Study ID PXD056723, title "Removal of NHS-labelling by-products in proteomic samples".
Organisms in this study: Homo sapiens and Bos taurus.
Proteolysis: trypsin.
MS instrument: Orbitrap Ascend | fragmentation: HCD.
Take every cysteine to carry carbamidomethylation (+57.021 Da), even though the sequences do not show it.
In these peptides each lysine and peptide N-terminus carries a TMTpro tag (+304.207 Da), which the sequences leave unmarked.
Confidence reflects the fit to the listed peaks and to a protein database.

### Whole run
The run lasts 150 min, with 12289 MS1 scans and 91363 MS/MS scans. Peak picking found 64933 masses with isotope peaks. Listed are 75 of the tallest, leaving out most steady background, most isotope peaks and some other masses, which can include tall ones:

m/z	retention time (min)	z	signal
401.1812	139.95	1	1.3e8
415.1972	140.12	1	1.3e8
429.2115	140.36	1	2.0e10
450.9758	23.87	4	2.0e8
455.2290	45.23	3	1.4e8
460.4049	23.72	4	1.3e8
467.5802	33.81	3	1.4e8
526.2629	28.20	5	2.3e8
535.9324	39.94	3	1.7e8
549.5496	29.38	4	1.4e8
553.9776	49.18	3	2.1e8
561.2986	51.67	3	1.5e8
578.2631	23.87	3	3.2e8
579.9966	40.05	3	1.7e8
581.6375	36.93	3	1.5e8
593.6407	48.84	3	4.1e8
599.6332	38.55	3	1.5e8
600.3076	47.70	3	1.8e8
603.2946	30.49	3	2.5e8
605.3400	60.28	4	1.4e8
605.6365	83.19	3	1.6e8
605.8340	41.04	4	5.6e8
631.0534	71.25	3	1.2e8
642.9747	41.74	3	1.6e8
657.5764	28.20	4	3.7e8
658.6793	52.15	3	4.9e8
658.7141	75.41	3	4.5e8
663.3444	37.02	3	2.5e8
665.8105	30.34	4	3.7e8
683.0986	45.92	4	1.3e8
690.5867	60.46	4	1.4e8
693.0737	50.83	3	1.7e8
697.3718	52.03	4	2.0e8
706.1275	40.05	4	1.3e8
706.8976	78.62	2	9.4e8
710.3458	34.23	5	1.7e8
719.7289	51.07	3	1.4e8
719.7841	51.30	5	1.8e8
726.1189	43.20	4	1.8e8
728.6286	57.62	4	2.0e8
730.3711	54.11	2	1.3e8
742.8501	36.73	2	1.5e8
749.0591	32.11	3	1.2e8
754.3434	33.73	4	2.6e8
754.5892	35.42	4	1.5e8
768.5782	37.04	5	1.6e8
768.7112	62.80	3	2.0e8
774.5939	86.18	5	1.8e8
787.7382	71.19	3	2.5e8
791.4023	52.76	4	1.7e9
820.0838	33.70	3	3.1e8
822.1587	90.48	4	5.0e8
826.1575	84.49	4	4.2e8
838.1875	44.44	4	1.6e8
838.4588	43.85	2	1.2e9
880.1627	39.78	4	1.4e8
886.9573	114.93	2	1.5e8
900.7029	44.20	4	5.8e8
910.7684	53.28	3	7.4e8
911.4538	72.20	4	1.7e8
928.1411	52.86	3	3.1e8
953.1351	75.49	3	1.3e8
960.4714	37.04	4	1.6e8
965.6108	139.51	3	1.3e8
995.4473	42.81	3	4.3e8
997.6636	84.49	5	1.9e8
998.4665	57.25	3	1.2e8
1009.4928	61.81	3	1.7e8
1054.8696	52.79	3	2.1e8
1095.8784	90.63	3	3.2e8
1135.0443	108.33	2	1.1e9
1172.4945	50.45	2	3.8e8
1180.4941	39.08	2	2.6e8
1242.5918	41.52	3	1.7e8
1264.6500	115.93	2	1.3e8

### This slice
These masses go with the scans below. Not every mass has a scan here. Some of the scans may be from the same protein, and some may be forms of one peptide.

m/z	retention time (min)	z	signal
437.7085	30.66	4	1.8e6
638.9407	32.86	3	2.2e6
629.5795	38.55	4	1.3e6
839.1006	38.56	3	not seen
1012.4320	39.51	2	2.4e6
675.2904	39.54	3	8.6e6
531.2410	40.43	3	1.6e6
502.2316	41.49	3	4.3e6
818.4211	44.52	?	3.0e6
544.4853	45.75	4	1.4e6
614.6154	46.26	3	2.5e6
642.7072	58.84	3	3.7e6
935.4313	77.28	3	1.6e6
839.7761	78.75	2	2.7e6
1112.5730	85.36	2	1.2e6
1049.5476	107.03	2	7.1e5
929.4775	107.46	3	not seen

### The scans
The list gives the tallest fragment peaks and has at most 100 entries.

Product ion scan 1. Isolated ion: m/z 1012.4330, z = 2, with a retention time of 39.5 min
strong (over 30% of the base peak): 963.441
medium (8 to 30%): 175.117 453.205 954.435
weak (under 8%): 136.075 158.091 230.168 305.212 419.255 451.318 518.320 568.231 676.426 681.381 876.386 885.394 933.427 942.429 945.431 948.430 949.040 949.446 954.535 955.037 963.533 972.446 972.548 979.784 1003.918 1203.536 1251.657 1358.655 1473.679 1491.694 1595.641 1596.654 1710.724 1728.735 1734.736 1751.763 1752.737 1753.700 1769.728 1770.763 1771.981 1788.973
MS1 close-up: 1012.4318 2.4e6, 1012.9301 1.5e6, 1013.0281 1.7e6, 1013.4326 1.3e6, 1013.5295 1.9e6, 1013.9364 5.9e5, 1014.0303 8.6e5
Possible identities:
1. NVYS[Phospho]SSRYDDYDR (possible)
2. NVYSS[Phospho]SRYDDYDR (unlikely)
3. NVYSSS[Phospho]RYDDYDR (unlikely)
The doubt is over which residue is modified.
From: Serine/arginine-rich splicing factor 10 (SRSF10, O75494)
What each peak is (best match):
* 963.441 = prec-H3PO4++
* 175.117 = y1
* 453.205 = y3
* 1751.763 = b12-H3PO4
* 1473.679 = b10-H3PO4
* 876.386 = b12-H3PO4++
* 1358.655 = b9-H3PO4
* 568.231 = y4
* 419.255 = b1
* 518.320 = b2
* 681.381 = b3
* 1734.736 = b11
* 305.212 = cleaved tag
* 1003.918 = prec-NH3++
* 136.075 = imm. Y
* 158.091 = y1-NH3

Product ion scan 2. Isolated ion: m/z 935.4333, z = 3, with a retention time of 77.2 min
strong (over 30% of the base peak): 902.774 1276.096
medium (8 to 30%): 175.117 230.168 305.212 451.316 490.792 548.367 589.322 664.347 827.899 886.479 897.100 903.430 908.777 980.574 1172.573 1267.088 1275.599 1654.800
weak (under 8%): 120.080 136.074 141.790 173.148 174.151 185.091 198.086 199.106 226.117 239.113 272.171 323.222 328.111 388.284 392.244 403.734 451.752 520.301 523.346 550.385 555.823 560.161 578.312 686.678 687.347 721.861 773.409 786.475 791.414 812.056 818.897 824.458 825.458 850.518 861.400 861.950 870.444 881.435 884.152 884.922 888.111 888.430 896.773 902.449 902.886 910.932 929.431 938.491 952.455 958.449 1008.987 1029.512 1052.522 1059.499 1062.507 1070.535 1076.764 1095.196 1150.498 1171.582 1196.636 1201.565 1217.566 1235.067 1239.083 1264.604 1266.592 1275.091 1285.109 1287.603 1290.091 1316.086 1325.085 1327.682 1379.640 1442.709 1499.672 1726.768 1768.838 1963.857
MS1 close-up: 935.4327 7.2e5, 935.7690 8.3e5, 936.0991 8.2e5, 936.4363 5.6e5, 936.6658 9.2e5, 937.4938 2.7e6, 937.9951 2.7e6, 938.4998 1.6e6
Possible identities:
1. SQS[Phospho]TTFNPDDMSEPEFKR (probable)
From: Liprin-beta-1 (PPFIBP1, Q86W92)
What each peak is:
* 902.774 = prec-H3PO4+++
* 664.347 = y8++
* 980.574 = y5
* 827.899 = y11++
* 175.117 = y1
* 490.792 = y5++
* 1654.800 = y11
* 589.322 = b3-H3PO4
* 305.212 = cleaved tag
* 721.861 = y9++
* 120.080 = imm. F
* 1052.522 = b7-H3PO4
* 1442.709 = y9
* 1059.499 = y15++
* 929.431 = prec-H2O+++
* 1196.636 = y7
* 791.414 = b5-H3PO4
* 1327.682 = y8
* 1150.498 = b7
* 392.244 = b1
* 520.301 = b2
* 1264.604 = b9-H3PO4
* 328.111 = PDD internal
* 884.922 = y12++
* 1379.640 = b10-H3PO4
* 1768.838 = y12
* 1008.987 = y14++
* 1266.592 = b17-H3PO4++
* 958.449 = y13++
* 818.897 = y11-H2O++
* 938.491 = b6-H3PO4

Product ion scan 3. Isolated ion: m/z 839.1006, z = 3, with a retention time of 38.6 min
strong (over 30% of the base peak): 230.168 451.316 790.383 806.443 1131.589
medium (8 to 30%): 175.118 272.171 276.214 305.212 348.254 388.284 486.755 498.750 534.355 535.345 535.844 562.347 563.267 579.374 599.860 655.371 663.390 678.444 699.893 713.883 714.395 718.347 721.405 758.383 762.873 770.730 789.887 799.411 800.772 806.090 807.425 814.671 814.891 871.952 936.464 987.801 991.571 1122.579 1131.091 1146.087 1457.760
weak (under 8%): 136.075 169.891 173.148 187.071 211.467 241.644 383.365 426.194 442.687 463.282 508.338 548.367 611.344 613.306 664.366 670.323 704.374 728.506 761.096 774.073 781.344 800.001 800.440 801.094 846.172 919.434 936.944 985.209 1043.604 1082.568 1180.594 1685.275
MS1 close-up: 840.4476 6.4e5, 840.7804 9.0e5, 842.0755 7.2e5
Possible identities:
1. RRPS[Phospho]DENTIAPSEVQK (probable)
2. RRPSDENT[Phospho]IAPSEVQK (unlikely)
The doubt is over which residue is modified.
From: Liprin-beta-1 (PPFIBP1, Q86W92)
What each peak is (best match):
* 806.443 = prec-H3PO4+++
* 451.316 = y1
* 991.571 = y6
* 305.212 = cleaved tag
* 579.374 = y2
* 562.347 = y2-NH3
* 762.873 = b10++
* 678.444 = y3
* 563.267 = b6++
* 498.750 = b5++
* 713.883 = b10-H3PO4++
* 718.347 = b9-H2O++
* 919.434 = b13++

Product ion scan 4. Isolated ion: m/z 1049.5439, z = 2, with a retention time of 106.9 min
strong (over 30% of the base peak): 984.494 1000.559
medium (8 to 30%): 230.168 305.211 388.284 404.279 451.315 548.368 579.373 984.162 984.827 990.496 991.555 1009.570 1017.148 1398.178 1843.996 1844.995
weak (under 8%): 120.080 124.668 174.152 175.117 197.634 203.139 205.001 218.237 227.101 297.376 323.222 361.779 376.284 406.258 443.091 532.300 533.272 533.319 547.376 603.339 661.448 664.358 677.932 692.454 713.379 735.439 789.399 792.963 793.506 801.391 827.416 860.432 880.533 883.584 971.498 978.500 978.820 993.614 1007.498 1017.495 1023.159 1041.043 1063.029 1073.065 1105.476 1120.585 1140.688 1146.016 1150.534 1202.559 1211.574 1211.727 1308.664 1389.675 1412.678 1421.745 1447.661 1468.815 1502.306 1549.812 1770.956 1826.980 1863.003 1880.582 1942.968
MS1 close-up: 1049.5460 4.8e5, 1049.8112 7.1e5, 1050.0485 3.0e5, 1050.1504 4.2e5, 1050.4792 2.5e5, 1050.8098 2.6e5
Possible identities:
1. TGS[Phospho]AGEAFLSTIQK (confident)
From: Isoform 2 of AP-4 complex accessory subunit Tepsin (TEPSIN, Q96N21-2) (or a close relative)
What each peak is:
* 1000.559 = prec-H3PO4++
* 305.211 = cleaved tag
* 451.315 = y1
* 579.373 = y2
* 880.533 = y5
* 793.506 = y4
* 120.080 = imm. F
* 789.399 = b6-H3PO4
* 1007.498 = b8-H3PO4
* 1120.585 = b9-H3PO4
* 406.258 = b1
* 1549.812 = b13-H3PO4
* 1105.476 = b8
* 993.614 = y6
* 532.300 = b3-H3PO4
* 603.339 = b4-H3PO4
* 860.432 = b7-H3PO4
* 692.454 = y3
* 1468.815 = y11
* 1140.688 = y7
* 1041.043 = prec-NH3++
* 1421.745 = b12-H3PO4
* 1308.664 = b11-H3PO4
* 1211.727 = y8

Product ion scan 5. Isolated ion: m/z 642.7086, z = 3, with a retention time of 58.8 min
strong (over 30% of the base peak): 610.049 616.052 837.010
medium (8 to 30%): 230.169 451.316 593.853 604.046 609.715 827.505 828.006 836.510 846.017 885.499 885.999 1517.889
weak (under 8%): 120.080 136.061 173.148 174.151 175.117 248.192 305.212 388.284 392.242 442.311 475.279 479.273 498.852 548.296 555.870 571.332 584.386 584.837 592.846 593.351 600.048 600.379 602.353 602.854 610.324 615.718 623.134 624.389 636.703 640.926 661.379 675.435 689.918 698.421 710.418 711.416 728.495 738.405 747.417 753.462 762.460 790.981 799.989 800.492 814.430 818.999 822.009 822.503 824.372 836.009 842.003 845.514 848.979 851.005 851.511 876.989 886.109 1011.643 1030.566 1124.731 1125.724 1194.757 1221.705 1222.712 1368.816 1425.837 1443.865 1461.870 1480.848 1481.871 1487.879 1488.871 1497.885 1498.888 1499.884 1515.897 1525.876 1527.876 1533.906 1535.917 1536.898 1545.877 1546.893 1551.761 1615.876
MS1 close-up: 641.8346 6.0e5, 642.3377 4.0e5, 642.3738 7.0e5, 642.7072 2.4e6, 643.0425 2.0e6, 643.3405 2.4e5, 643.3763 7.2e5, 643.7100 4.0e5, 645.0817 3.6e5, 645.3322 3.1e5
Possible identities:
1. SSS[Phospho]LGNLKK (confident)
From: Liprin-beta-1 (PPFIBP1, Q86W92)
What each peak is:
* 610.049 = prec-H3PO4+++
* 451.316 = y1
* 305.212 = cleaved tag
* 548.296 = b3-H3PO4
* 636.703 = prec-H2O+++
* 392.242 = b1
* 640.926 = y6++
* 498.852 = y3++
* 442.311 = y2++
* 661.379 = b4-H3PO4
* 584.386 = y5++
* 738.405 = b8++
* 555.870 = y4++
* 479.273 = b2
* 675.435 = y7-H3PO4++

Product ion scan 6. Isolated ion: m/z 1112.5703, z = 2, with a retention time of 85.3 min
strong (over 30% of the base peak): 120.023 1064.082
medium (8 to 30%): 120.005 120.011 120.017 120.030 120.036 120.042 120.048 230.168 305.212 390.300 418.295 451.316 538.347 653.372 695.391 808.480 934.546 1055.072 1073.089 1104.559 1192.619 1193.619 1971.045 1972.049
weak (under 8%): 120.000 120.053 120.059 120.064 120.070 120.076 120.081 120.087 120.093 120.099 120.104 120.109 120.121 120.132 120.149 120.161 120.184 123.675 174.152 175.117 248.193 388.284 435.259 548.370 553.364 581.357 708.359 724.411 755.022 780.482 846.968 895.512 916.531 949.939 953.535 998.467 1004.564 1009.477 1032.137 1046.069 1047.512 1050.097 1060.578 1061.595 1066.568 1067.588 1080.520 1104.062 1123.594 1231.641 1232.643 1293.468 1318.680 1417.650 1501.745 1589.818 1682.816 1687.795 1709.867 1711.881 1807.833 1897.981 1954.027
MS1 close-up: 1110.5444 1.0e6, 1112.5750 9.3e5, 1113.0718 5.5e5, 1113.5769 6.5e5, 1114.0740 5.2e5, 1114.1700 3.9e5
Possible identities:
1. IYNISGNGS[Phospho]PLADSK (confident)
From: Borealin (CDCA8, Q53HL2)
What each peak is:
* 418.295 = b1
* 538.347 = y2
* 934.546 = y6
* 451.316 = y1
* 1193.619 = b9-H3PO4 M+1
* 305.212 = cleaved tag
* 1104.559 = prec-NH3++ M+1
* 808.480 = b4
* 1192.619 = b9-H3PO4
* 390.300 = a1
* 653.372 = y3
* 695.391 = b3
* 581.357 = b2
* 724.411 = y4
* 1318.680 = y11-H3PO4
* 895.512 = b5
* 1104.062 = prec-NH3++
* 1123.594 = b8
* 1060.578 = y8-H3PO4
* 1066.568 = b7
* 1231.641 = y10-H3PO4
* 780.482 = a4
* 916.531 = y6-H2O
* 553.364 = a2

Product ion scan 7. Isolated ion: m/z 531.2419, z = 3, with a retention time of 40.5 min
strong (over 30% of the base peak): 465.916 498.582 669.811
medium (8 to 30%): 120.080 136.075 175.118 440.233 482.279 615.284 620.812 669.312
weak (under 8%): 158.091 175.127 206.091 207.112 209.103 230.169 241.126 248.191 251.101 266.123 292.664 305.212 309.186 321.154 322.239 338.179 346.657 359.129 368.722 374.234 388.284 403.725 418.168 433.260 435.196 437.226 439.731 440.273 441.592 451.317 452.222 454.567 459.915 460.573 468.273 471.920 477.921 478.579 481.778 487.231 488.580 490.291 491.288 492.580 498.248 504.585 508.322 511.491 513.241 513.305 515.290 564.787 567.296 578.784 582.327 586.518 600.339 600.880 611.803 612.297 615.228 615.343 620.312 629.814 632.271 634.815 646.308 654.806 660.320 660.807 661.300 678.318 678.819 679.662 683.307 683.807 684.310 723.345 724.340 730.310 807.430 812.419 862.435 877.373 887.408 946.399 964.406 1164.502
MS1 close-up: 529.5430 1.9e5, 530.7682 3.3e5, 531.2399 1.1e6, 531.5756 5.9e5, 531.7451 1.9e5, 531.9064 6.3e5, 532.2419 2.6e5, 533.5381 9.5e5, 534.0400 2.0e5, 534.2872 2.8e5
Possible identities:
1. S[Phospho]RSFDYNYR (probable)
2. SRS[Phospho]FDYNYR (unlikely)
The doubt is over which residue is modified.
From: Serine/arginine-rich splicing factor 10 (SRSF10, O75494)
What each peak is (best match):
* 498.582 = prec-H3PO4+++
* 615.284 = y4
* 175.118 = y1
* 136.075 = imm. Y
* 440.233 = b5-H3PO4++
* 120.080 = imm. F
* 730.310 = y5
* 158.091 = y1-NH3
* 578.784 = b7-H3PO4++
* 877.373 = y6
* 964.406 = y7
* 305.212 = cleaved tag
* 452.222 = y3
* 338.179 = y2
* 660.320 = b8-H3PO4++
* 309.186 = b3-H3PO4++
* 946.399 = y7-H2O
* 435.196 = y3-NH3
* 321.154 = y2-NH3

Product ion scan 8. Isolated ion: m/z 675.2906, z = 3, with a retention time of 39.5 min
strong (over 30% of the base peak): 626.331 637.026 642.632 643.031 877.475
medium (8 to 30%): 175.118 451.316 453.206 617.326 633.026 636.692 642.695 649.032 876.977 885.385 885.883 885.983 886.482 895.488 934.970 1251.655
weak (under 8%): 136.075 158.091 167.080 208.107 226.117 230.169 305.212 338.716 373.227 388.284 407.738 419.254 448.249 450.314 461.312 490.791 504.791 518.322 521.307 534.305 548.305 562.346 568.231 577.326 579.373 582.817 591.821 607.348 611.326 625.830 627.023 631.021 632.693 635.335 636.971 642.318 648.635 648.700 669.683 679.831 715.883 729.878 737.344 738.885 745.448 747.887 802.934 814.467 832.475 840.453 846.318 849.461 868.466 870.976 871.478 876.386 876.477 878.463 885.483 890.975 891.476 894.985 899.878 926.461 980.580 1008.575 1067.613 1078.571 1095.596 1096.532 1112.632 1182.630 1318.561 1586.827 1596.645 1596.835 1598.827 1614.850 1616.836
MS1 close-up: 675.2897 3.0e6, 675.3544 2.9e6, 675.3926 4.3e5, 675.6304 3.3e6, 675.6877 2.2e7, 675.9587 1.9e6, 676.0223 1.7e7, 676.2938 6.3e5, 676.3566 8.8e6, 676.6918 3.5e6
Possible identities:
1. NVYS[Phospho]SSRYDDYDR (possible)
2. NVYSS[Phospho]SRYDDYDR (unlikely)
3. NVYSSS[Phospho]RYDDYDR (unlikely)
The doubt is over which residue is modified.
From: Serine/arginine-rich splicing factor 10 (SRSF10, O75494)
What each peak is (best match):
* 642.632 = prec-H3PO4+++
* 175.118 = y1
* 453.206 = y3
* 737.344 = b10-H3PO4++
* 136.075 = imm. Y
* 876.386 = b12-H3PO4++
* 305.212 = cleaved tag
* 568.231 = y4
* 679.831 = b9-H3PO4++
* 518.322 = b2
* 419.254 = b1
* 158.091 = y1-NH3
* 846.318 = y6

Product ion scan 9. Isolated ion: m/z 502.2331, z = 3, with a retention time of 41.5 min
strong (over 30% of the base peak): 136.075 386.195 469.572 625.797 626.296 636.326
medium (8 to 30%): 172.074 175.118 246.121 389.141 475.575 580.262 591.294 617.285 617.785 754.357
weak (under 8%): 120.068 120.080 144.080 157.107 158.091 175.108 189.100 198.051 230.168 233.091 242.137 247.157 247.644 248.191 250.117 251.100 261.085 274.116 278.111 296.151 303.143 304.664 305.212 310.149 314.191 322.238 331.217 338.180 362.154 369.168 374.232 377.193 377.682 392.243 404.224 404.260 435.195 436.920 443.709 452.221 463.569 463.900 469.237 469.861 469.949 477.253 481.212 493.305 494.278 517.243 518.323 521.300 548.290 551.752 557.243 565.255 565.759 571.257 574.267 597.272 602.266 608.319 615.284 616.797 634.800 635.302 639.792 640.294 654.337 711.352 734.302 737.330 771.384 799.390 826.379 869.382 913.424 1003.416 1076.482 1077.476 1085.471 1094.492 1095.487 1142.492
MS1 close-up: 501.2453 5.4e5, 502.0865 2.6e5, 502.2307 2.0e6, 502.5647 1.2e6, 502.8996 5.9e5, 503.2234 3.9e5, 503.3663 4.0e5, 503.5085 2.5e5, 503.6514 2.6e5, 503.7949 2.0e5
Possible identities:
1. S[Phospho]FDYNYRR (confident)
From: Serine/arginine-rich splicing factor 10 (SRSF10, O75494)
What each peak is:
* 469.572 = prec-H3PO4+++
* 386.195 = y5++
* 136.075 = imm. Y
* 636.326 = b3-H3PO4
* 175.118 = y1
* 591.294 = y4-NH3
* 754.357 = y5-NH3
* 477.253 = y3-NH3
* 521.300 = b2-H3PO4
* 869.382 = y6-NH3
* 120.080 = imm. F
* 616.797 = b7-H3PO4++
* 771.384 = y5
* 377.682 = y5-NH3++
* 158.091 = y1-NH3
* 305.212 = cleaved tag
* 435.195 = y6-NH3++
* 314.191 = y2-NH3
* 296.151 = y4-NH3++
* 278.111 = YN internal
* 517.243 = y7++
* 247.644 = y3++
* 799.390 = b4-H3PO4
* 734.302 = b3
* 157.107 = y1-H2O
* 608.319 = y4
* 250.117 = YN-CO internal
* 494.278 = y3
* 913.424 = b5-H3PO4
* 597.272 = YNYR internal
* 443.709 = y6++
* 304.664 = y4++
* 331.217 = y2

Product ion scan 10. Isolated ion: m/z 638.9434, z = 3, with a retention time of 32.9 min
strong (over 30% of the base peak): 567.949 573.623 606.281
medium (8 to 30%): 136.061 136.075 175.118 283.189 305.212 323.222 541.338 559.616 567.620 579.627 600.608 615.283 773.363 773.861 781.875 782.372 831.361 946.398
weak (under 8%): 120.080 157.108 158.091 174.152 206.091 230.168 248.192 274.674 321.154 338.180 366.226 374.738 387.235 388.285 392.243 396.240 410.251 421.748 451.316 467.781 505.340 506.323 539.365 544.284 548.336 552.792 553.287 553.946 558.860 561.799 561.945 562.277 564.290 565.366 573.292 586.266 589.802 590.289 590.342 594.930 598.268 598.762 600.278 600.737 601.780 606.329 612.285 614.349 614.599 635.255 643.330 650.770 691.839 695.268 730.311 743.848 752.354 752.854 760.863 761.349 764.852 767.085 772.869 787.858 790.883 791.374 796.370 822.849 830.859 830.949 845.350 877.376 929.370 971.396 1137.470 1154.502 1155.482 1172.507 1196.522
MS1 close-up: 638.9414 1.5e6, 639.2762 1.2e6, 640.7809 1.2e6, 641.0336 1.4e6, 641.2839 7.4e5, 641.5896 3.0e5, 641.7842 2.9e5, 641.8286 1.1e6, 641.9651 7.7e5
Relative to scan 7, this peptide measures about 323.10 Da heavier. Shared peaks include scan 7's y1, y2, y4, y5 and y6.
Possible identities:
1. SRS[Phospho]RS[Phospho]FDYNYR (confident)
From: Serine/arginine-rich splicing factor 10 (SRSF10, O75494)
What each peak is:
* 606.281 = prec-H3PO4+++
* 615.283 = y4
* 175.118 = y1
* 136.075 = imm. Y
* 946.398 = y7-H3PO4
* 305.212 = cleaved tag
* 601.780 = b7-H3PO4++
* 387.235 = b4-H3PO4++
* 877.376 = y6
* 158.091 = y1-NH3
* 157.108 = y1-H2O
* 548.336 = b2
* 321.154 = y2-NH3
* 338.180 = y2
* 730.311 = y5
* 120.080 = imm. F
* 635.255 = y9-H3PO4++
* 598.268 = y4-NH3
* 600.737 = y8++
* 392.243 = b1
* 274.674 = b2++
* 650.770 = b7++

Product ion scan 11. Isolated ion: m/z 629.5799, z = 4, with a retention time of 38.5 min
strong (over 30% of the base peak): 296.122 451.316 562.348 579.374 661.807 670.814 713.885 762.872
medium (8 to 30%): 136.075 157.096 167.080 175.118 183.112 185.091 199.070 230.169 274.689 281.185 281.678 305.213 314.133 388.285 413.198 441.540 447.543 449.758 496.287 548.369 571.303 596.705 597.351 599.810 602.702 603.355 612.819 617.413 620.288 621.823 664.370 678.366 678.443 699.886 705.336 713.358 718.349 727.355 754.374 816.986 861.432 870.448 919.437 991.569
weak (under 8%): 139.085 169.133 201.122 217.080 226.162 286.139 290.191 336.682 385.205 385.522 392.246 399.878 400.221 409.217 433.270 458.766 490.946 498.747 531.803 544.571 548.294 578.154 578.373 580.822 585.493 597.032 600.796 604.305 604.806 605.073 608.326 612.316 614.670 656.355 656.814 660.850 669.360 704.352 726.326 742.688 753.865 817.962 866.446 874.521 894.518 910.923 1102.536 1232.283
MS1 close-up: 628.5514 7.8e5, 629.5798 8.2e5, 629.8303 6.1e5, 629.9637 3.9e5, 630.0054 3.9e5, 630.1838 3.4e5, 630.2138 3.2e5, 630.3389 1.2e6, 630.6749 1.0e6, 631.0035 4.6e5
The same neutral mass as scan 3, at another charge and at about the same time. The peaks in common include scan 3's b5++, b10++, b13++, y1, y2, y3 and y6.
Possible identities:
1. RRPS[Phospho]DENTIAPSEVQK (confident)
From: Liprin-beta-1 (PPFIBP1, Q86W92)
What each peak is:
* 451.316 = y1
* 762.872 = b10++
* 579.374 = y2
* 713.885 = b10-H3PO4++
* 661.807 = b8-H2O++
* 562.348 = y2-NH3
* 296.122 = PSE-H2O internal
* 670.814 = b8++
* 678.443 = y3
* 620.288 = b7++
* 678.366 = b9-H3PO4++
* 621.823 = b8-H3PO4++
* 718.349 = b9-H2O++
* 167.080 = PS-H2O internal
* 314.133 = PSE internal
* 496.287 = y6++
* 305.213 = cleaved tag
* 571.303 = b7-H3PO4++
* 185.091 = PS internal
* 727.355 = b9++
* 449.758 = b5-H3PO4++
* 919.437 = b13++
* 447.543 = b8+++
* 157.096 = PS-CO internal
* 870.448 = b13-H3PO4++
* 991.569 = y6
* 617.413 = b2
* 199.070 = SE-H2O internal
* 413.198 = PSEV internal
* 281.678 = y2-NH3++
* 217.080 = SE internal
* 894.518 = y5
* 531.803 = y7++
* 498.747 = b5++
* 392.246 = b4-H3PO4++
* 910.923 = b13-NH3++
* 226.162 = y1++
* 753.865 = b10-H2O++
* 290.191 = y2++

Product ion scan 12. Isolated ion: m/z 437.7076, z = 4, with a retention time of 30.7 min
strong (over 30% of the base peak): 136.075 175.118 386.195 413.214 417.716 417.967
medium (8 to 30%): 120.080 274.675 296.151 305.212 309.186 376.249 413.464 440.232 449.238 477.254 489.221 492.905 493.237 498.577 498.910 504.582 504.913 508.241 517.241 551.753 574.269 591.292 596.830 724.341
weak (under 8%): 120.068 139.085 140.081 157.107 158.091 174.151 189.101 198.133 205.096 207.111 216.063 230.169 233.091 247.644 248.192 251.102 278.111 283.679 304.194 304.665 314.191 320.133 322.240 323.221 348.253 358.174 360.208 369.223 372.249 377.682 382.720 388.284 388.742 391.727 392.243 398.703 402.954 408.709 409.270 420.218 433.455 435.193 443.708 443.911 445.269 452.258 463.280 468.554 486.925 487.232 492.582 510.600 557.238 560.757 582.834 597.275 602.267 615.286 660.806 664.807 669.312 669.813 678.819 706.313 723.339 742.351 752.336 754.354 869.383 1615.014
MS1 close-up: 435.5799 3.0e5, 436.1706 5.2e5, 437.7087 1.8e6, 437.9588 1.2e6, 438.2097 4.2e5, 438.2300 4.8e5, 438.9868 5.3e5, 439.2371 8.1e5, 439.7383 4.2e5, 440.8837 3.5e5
Relative to scan 9, this peptide measures about 243.12 Da heavier. The peaks in common include scan 9's y1, y3++, y4++, y5++, y6++ and y7++.
Possible identities:
1. SRS[Phospho]FDYNYRR (confident)
From: Serine/arginine-rich splicing factor 10 (SRSF10, O75494)
What each peak is:
* 386.195 = y5++
* 136.075 = imm. Y
* 175.118 = y1
* 413.214 = prec-H3PO4++++
* 305.212 = cleaved tag
* 413.464 = prec-H3PO4++++ M+1
* 440.232 = b5-H3PO4++
* 120.080 = imm. F
* 551.753 = y8-H3PO4++
* 274.675 = b2++
* 591.292 = y4-NH3
* 477.254 = y3-NH3
* 309.186 = b3-H3PO4++
* 517.241 = y7++
* 296.151 = y4-NH3++
* 489.221 = b5++
* 508.241 = y7-H2O++
* 754.354 = y5-NH3
* 382.720 = b4-H3PO4++
* 443.708 = y6++
* 158.091 = y1-NH3
* 433.455 = prec-NH3++++
* 377.682 = y5-NH3++
* 278.111 = YN internal
* 869.383 = y6-NH3
* 304.665 = y4++
* 157.107 = y1-H2O
* 358.174 = b3++
* 314.191 = y2-NH3
* 392.243 = b1
* 597.275 = YNYR internal
* 247.644 = y3++
* 435.193 = y6-NH3++

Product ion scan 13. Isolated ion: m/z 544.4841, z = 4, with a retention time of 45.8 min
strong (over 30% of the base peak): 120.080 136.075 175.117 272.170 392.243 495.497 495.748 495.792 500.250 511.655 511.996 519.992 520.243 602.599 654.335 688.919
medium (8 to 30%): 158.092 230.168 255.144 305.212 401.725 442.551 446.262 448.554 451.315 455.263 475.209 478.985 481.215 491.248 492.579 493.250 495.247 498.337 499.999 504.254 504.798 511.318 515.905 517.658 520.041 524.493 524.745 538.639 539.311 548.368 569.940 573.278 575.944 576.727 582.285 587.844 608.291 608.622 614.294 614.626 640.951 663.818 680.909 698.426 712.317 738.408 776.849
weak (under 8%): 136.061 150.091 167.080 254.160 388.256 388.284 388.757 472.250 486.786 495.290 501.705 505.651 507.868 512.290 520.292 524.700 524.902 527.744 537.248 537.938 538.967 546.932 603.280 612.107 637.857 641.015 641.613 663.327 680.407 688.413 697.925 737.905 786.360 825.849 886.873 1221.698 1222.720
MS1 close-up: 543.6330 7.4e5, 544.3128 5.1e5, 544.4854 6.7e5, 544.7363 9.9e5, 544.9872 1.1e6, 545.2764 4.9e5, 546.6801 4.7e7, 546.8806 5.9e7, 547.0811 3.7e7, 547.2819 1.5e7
Possible identities:
1. SFDYNYRRS[Phospho]YS[Phospho]PR (possible)
2. SFDY[Phospho]NYRRSYS[Phospho]PR (unlikely)
3. SFDYNY[Phospho]RRSYS[Phospho]PR (unlikely)
4. SFDYNYRRSY[Phospho]S[Phospho]PR (unlikely)
The doubt is over which residue is modified.
From: Serine/arginine-rich splicing factor 10 (SRSF10, O75494)
What each peak is (best match):
* 272.170 = y2
* 519.992 = prec-H3PO4++++
* 654.335 = b3
* 175.117 = y1
* 136.075 = imm. Y
* 520.243 = prec-H3PO4++++ M+1
* 120.080 = imm. F
* 392.243 = b1
* 305.212 = cleaved tag
* 539.311 = b2
* 511.318 = a2
* 158.092 = y1-NH3
* 712.317 = y10-H3PO4++
* 504.254 = y4-H3PO4
* 255.144 = y2-NH3
* 254.160 = y2-H2O
* 507.868 = y10+++

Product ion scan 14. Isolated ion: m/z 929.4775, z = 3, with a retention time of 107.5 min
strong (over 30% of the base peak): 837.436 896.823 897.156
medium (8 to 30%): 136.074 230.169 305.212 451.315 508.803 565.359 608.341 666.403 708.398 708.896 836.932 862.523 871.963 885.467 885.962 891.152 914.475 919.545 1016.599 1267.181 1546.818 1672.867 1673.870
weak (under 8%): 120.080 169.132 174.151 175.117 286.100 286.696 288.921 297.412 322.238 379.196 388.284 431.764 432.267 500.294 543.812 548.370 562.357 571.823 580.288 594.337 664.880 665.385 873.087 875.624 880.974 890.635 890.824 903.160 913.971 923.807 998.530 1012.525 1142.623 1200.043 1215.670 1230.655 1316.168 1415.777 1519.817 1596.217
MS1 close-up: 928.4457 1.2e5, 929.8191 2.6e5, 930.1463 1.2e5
Possible identities:
1. TRPWLQELSMGS[Phospho]PGPVTNK (confident)
From: Isoform 2 of AP-4 complex accessory subunit Tepsin (TEPSIN, Q96N21-2) (or a close relative)
What each peak is:
* 897.156 = prec-H3PO4+++ M+1
* 896.823 = prec-H3PO4+++
* 837.436 = b12-H3PO4++ M+1
* 666.403 = y3
* 836.932 = b12-H3PO4++
* 451.315 = y1
* 508.803 = y7++
* 1673.870 = b12-H3PO4 M+1
* 565.359 = y2
* 1016.599 = y7
* 862.523 = y5
* 1672.867 = b12-H3PO4
* 305.212 = cleaved tag
* 608.341 = b7++
* 708.896 = b9++ M+1
* 708.398 = b9++
* 885.962 = b13-H3PO4++ M+1
* 919.545 = y6
* 885.467 = b13-H3PO4++
* 1546.818 = b10
* 913.971 = b14-H3PO4++
* 571.823 = y9-H3PO4++
* 665.385 = b8++ M+1
* 1415.777 = b9
* 1215.670 = b7
* 923.807 = prec-NH3+++
* 1142.623 = y9-H3PO4
* 543.812 = b6++
* 500.294 = y7-NH3++
* 562.357 = b2
* 431.764 = y5++
* 664.880 = b8++

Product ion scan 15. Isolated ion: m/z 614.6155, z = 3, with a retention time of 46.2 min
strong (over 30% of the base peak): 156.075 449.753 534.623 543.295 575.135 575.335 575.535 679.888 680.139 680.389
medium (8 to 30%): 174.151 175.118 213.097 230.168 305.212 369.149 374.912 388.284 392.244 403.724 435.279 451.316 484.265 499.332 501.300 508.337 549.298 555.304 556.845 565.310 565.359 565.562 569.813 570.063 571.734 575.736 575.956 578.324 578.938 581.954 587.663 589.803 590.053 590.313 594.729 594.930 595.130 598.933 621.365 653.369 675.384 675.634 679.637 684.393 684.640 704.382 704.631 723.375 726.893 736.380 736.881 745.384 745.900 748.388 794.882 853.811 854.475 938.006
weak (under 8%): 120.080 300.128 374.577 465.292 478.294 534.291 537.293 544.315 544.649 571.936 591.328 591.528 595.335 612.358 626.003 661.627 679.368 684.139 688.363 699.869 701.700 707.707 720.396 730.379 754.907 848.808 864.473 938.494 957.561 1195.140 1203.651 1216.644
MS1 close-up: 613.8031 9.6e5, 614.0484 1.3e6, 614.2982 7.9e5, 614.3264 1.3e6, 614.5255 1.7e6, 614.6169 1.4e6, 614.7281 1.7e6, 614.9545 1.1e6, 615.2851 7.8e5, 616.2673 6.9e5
Possible identities:
1. SWTS[Phospho]PKS[Phospho]SGH (likely)
2. SWTS[Phospho]PKSS[Phospho]GH (unlikely)
The doubt is over which residue is modified.
From: Serine/arginine-rich splicing factor 10 (SRSF10, O75494)
What each peak is (best match):
* 156.075 = y1
* 449.753 = y6-H3PO4++
* 748.388 = b4-H3PO4
* 581.954 = prec-H3PO4+++
* 305.212 = cleaved tag
* 213.097 = y2
* 392.244 = b1
* 578.324 = b2
* 369.149 = y4-H3PO4
* 679.368 = b3
* 300.128 = y3
* 688.363 = b6++

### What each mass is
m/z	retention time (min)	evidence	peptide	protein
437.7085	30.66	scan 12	SRS[Phospho]FDYNYRR	SRSF10
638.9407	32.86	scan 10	SRS[Phospho]RS[Phospho]FDYNYR	SRSF10
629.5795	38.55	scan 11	RRPS[Phospho]DENTIAPSEVQK	PPFIBP1
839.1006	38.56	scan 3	RRPS[Phospho]DENTIAPSEVQK (site uncertain)	PPFIBP1
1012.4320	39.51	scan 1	NVYS[Phospho]SSRYDDYDR (site uncertain)	SRSF10
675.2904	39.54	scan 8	NVYS[Phospho]SSRYDDYDR (site uncertain)	SRSF10
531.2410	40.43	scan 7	S[Phospho]RSFDYNYR (site uncertain)	SRSF10
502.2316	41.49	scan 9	S[Phospho]FDYNYRR	SRSF10
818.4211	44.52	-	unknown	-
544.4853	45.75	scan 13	SFDYNYRRS[Phospho]YS[Phospho]PR (site uncertain)	SRSF10
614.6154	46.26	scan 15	SWTS[Phospho]PKS[Phospho]SGH (site uncertain)	SRSF10
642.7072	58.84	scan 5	SSS[Phospho]LGNLKK	PPFIBP1
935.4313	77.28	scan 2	SQS[Phospho]TTFNPDDMSEPEFKR	PPFIBP1
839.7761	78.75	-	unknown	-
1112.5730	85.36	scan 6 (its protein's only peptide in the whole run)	IYNISGNGS[Phospho]PLADSK	CDCA8 (rests on one peptide)
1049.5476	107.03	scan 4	TGS[Phospho]AGEAFLSTIQK	TEPSIN (or a close relative)
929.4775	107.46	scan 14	TRPWLQELSMGS[Phospho]PGPVTNK	TEPSIN (or a close relative)

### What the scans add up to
- Scans 1, 7, 8, 9, 10, 12, 13 and 15: 7 peptides of Serine/arginine-rich splicing factor 10 (SRSF10, O75494). These scans cover residues 103-115, 129-145 and 253-262 of its 262 residues.
- Scans 2, 3, 5 and 11: 3 peptides of Liprin-beta-1 (PPFIBP1, Q86W92). These scans cover residues 464-472, 599-616 and 791-806 of its 1011 residues.
- Scans 4 and 14: 2 peptides of Isoform 2 of AP-4 complex accessory subunit Tepsin (TEPSIN, Q96N21-2). These scans cover residues 23-36 and 238-256 of its 441 residues. Each could also come from a close relative.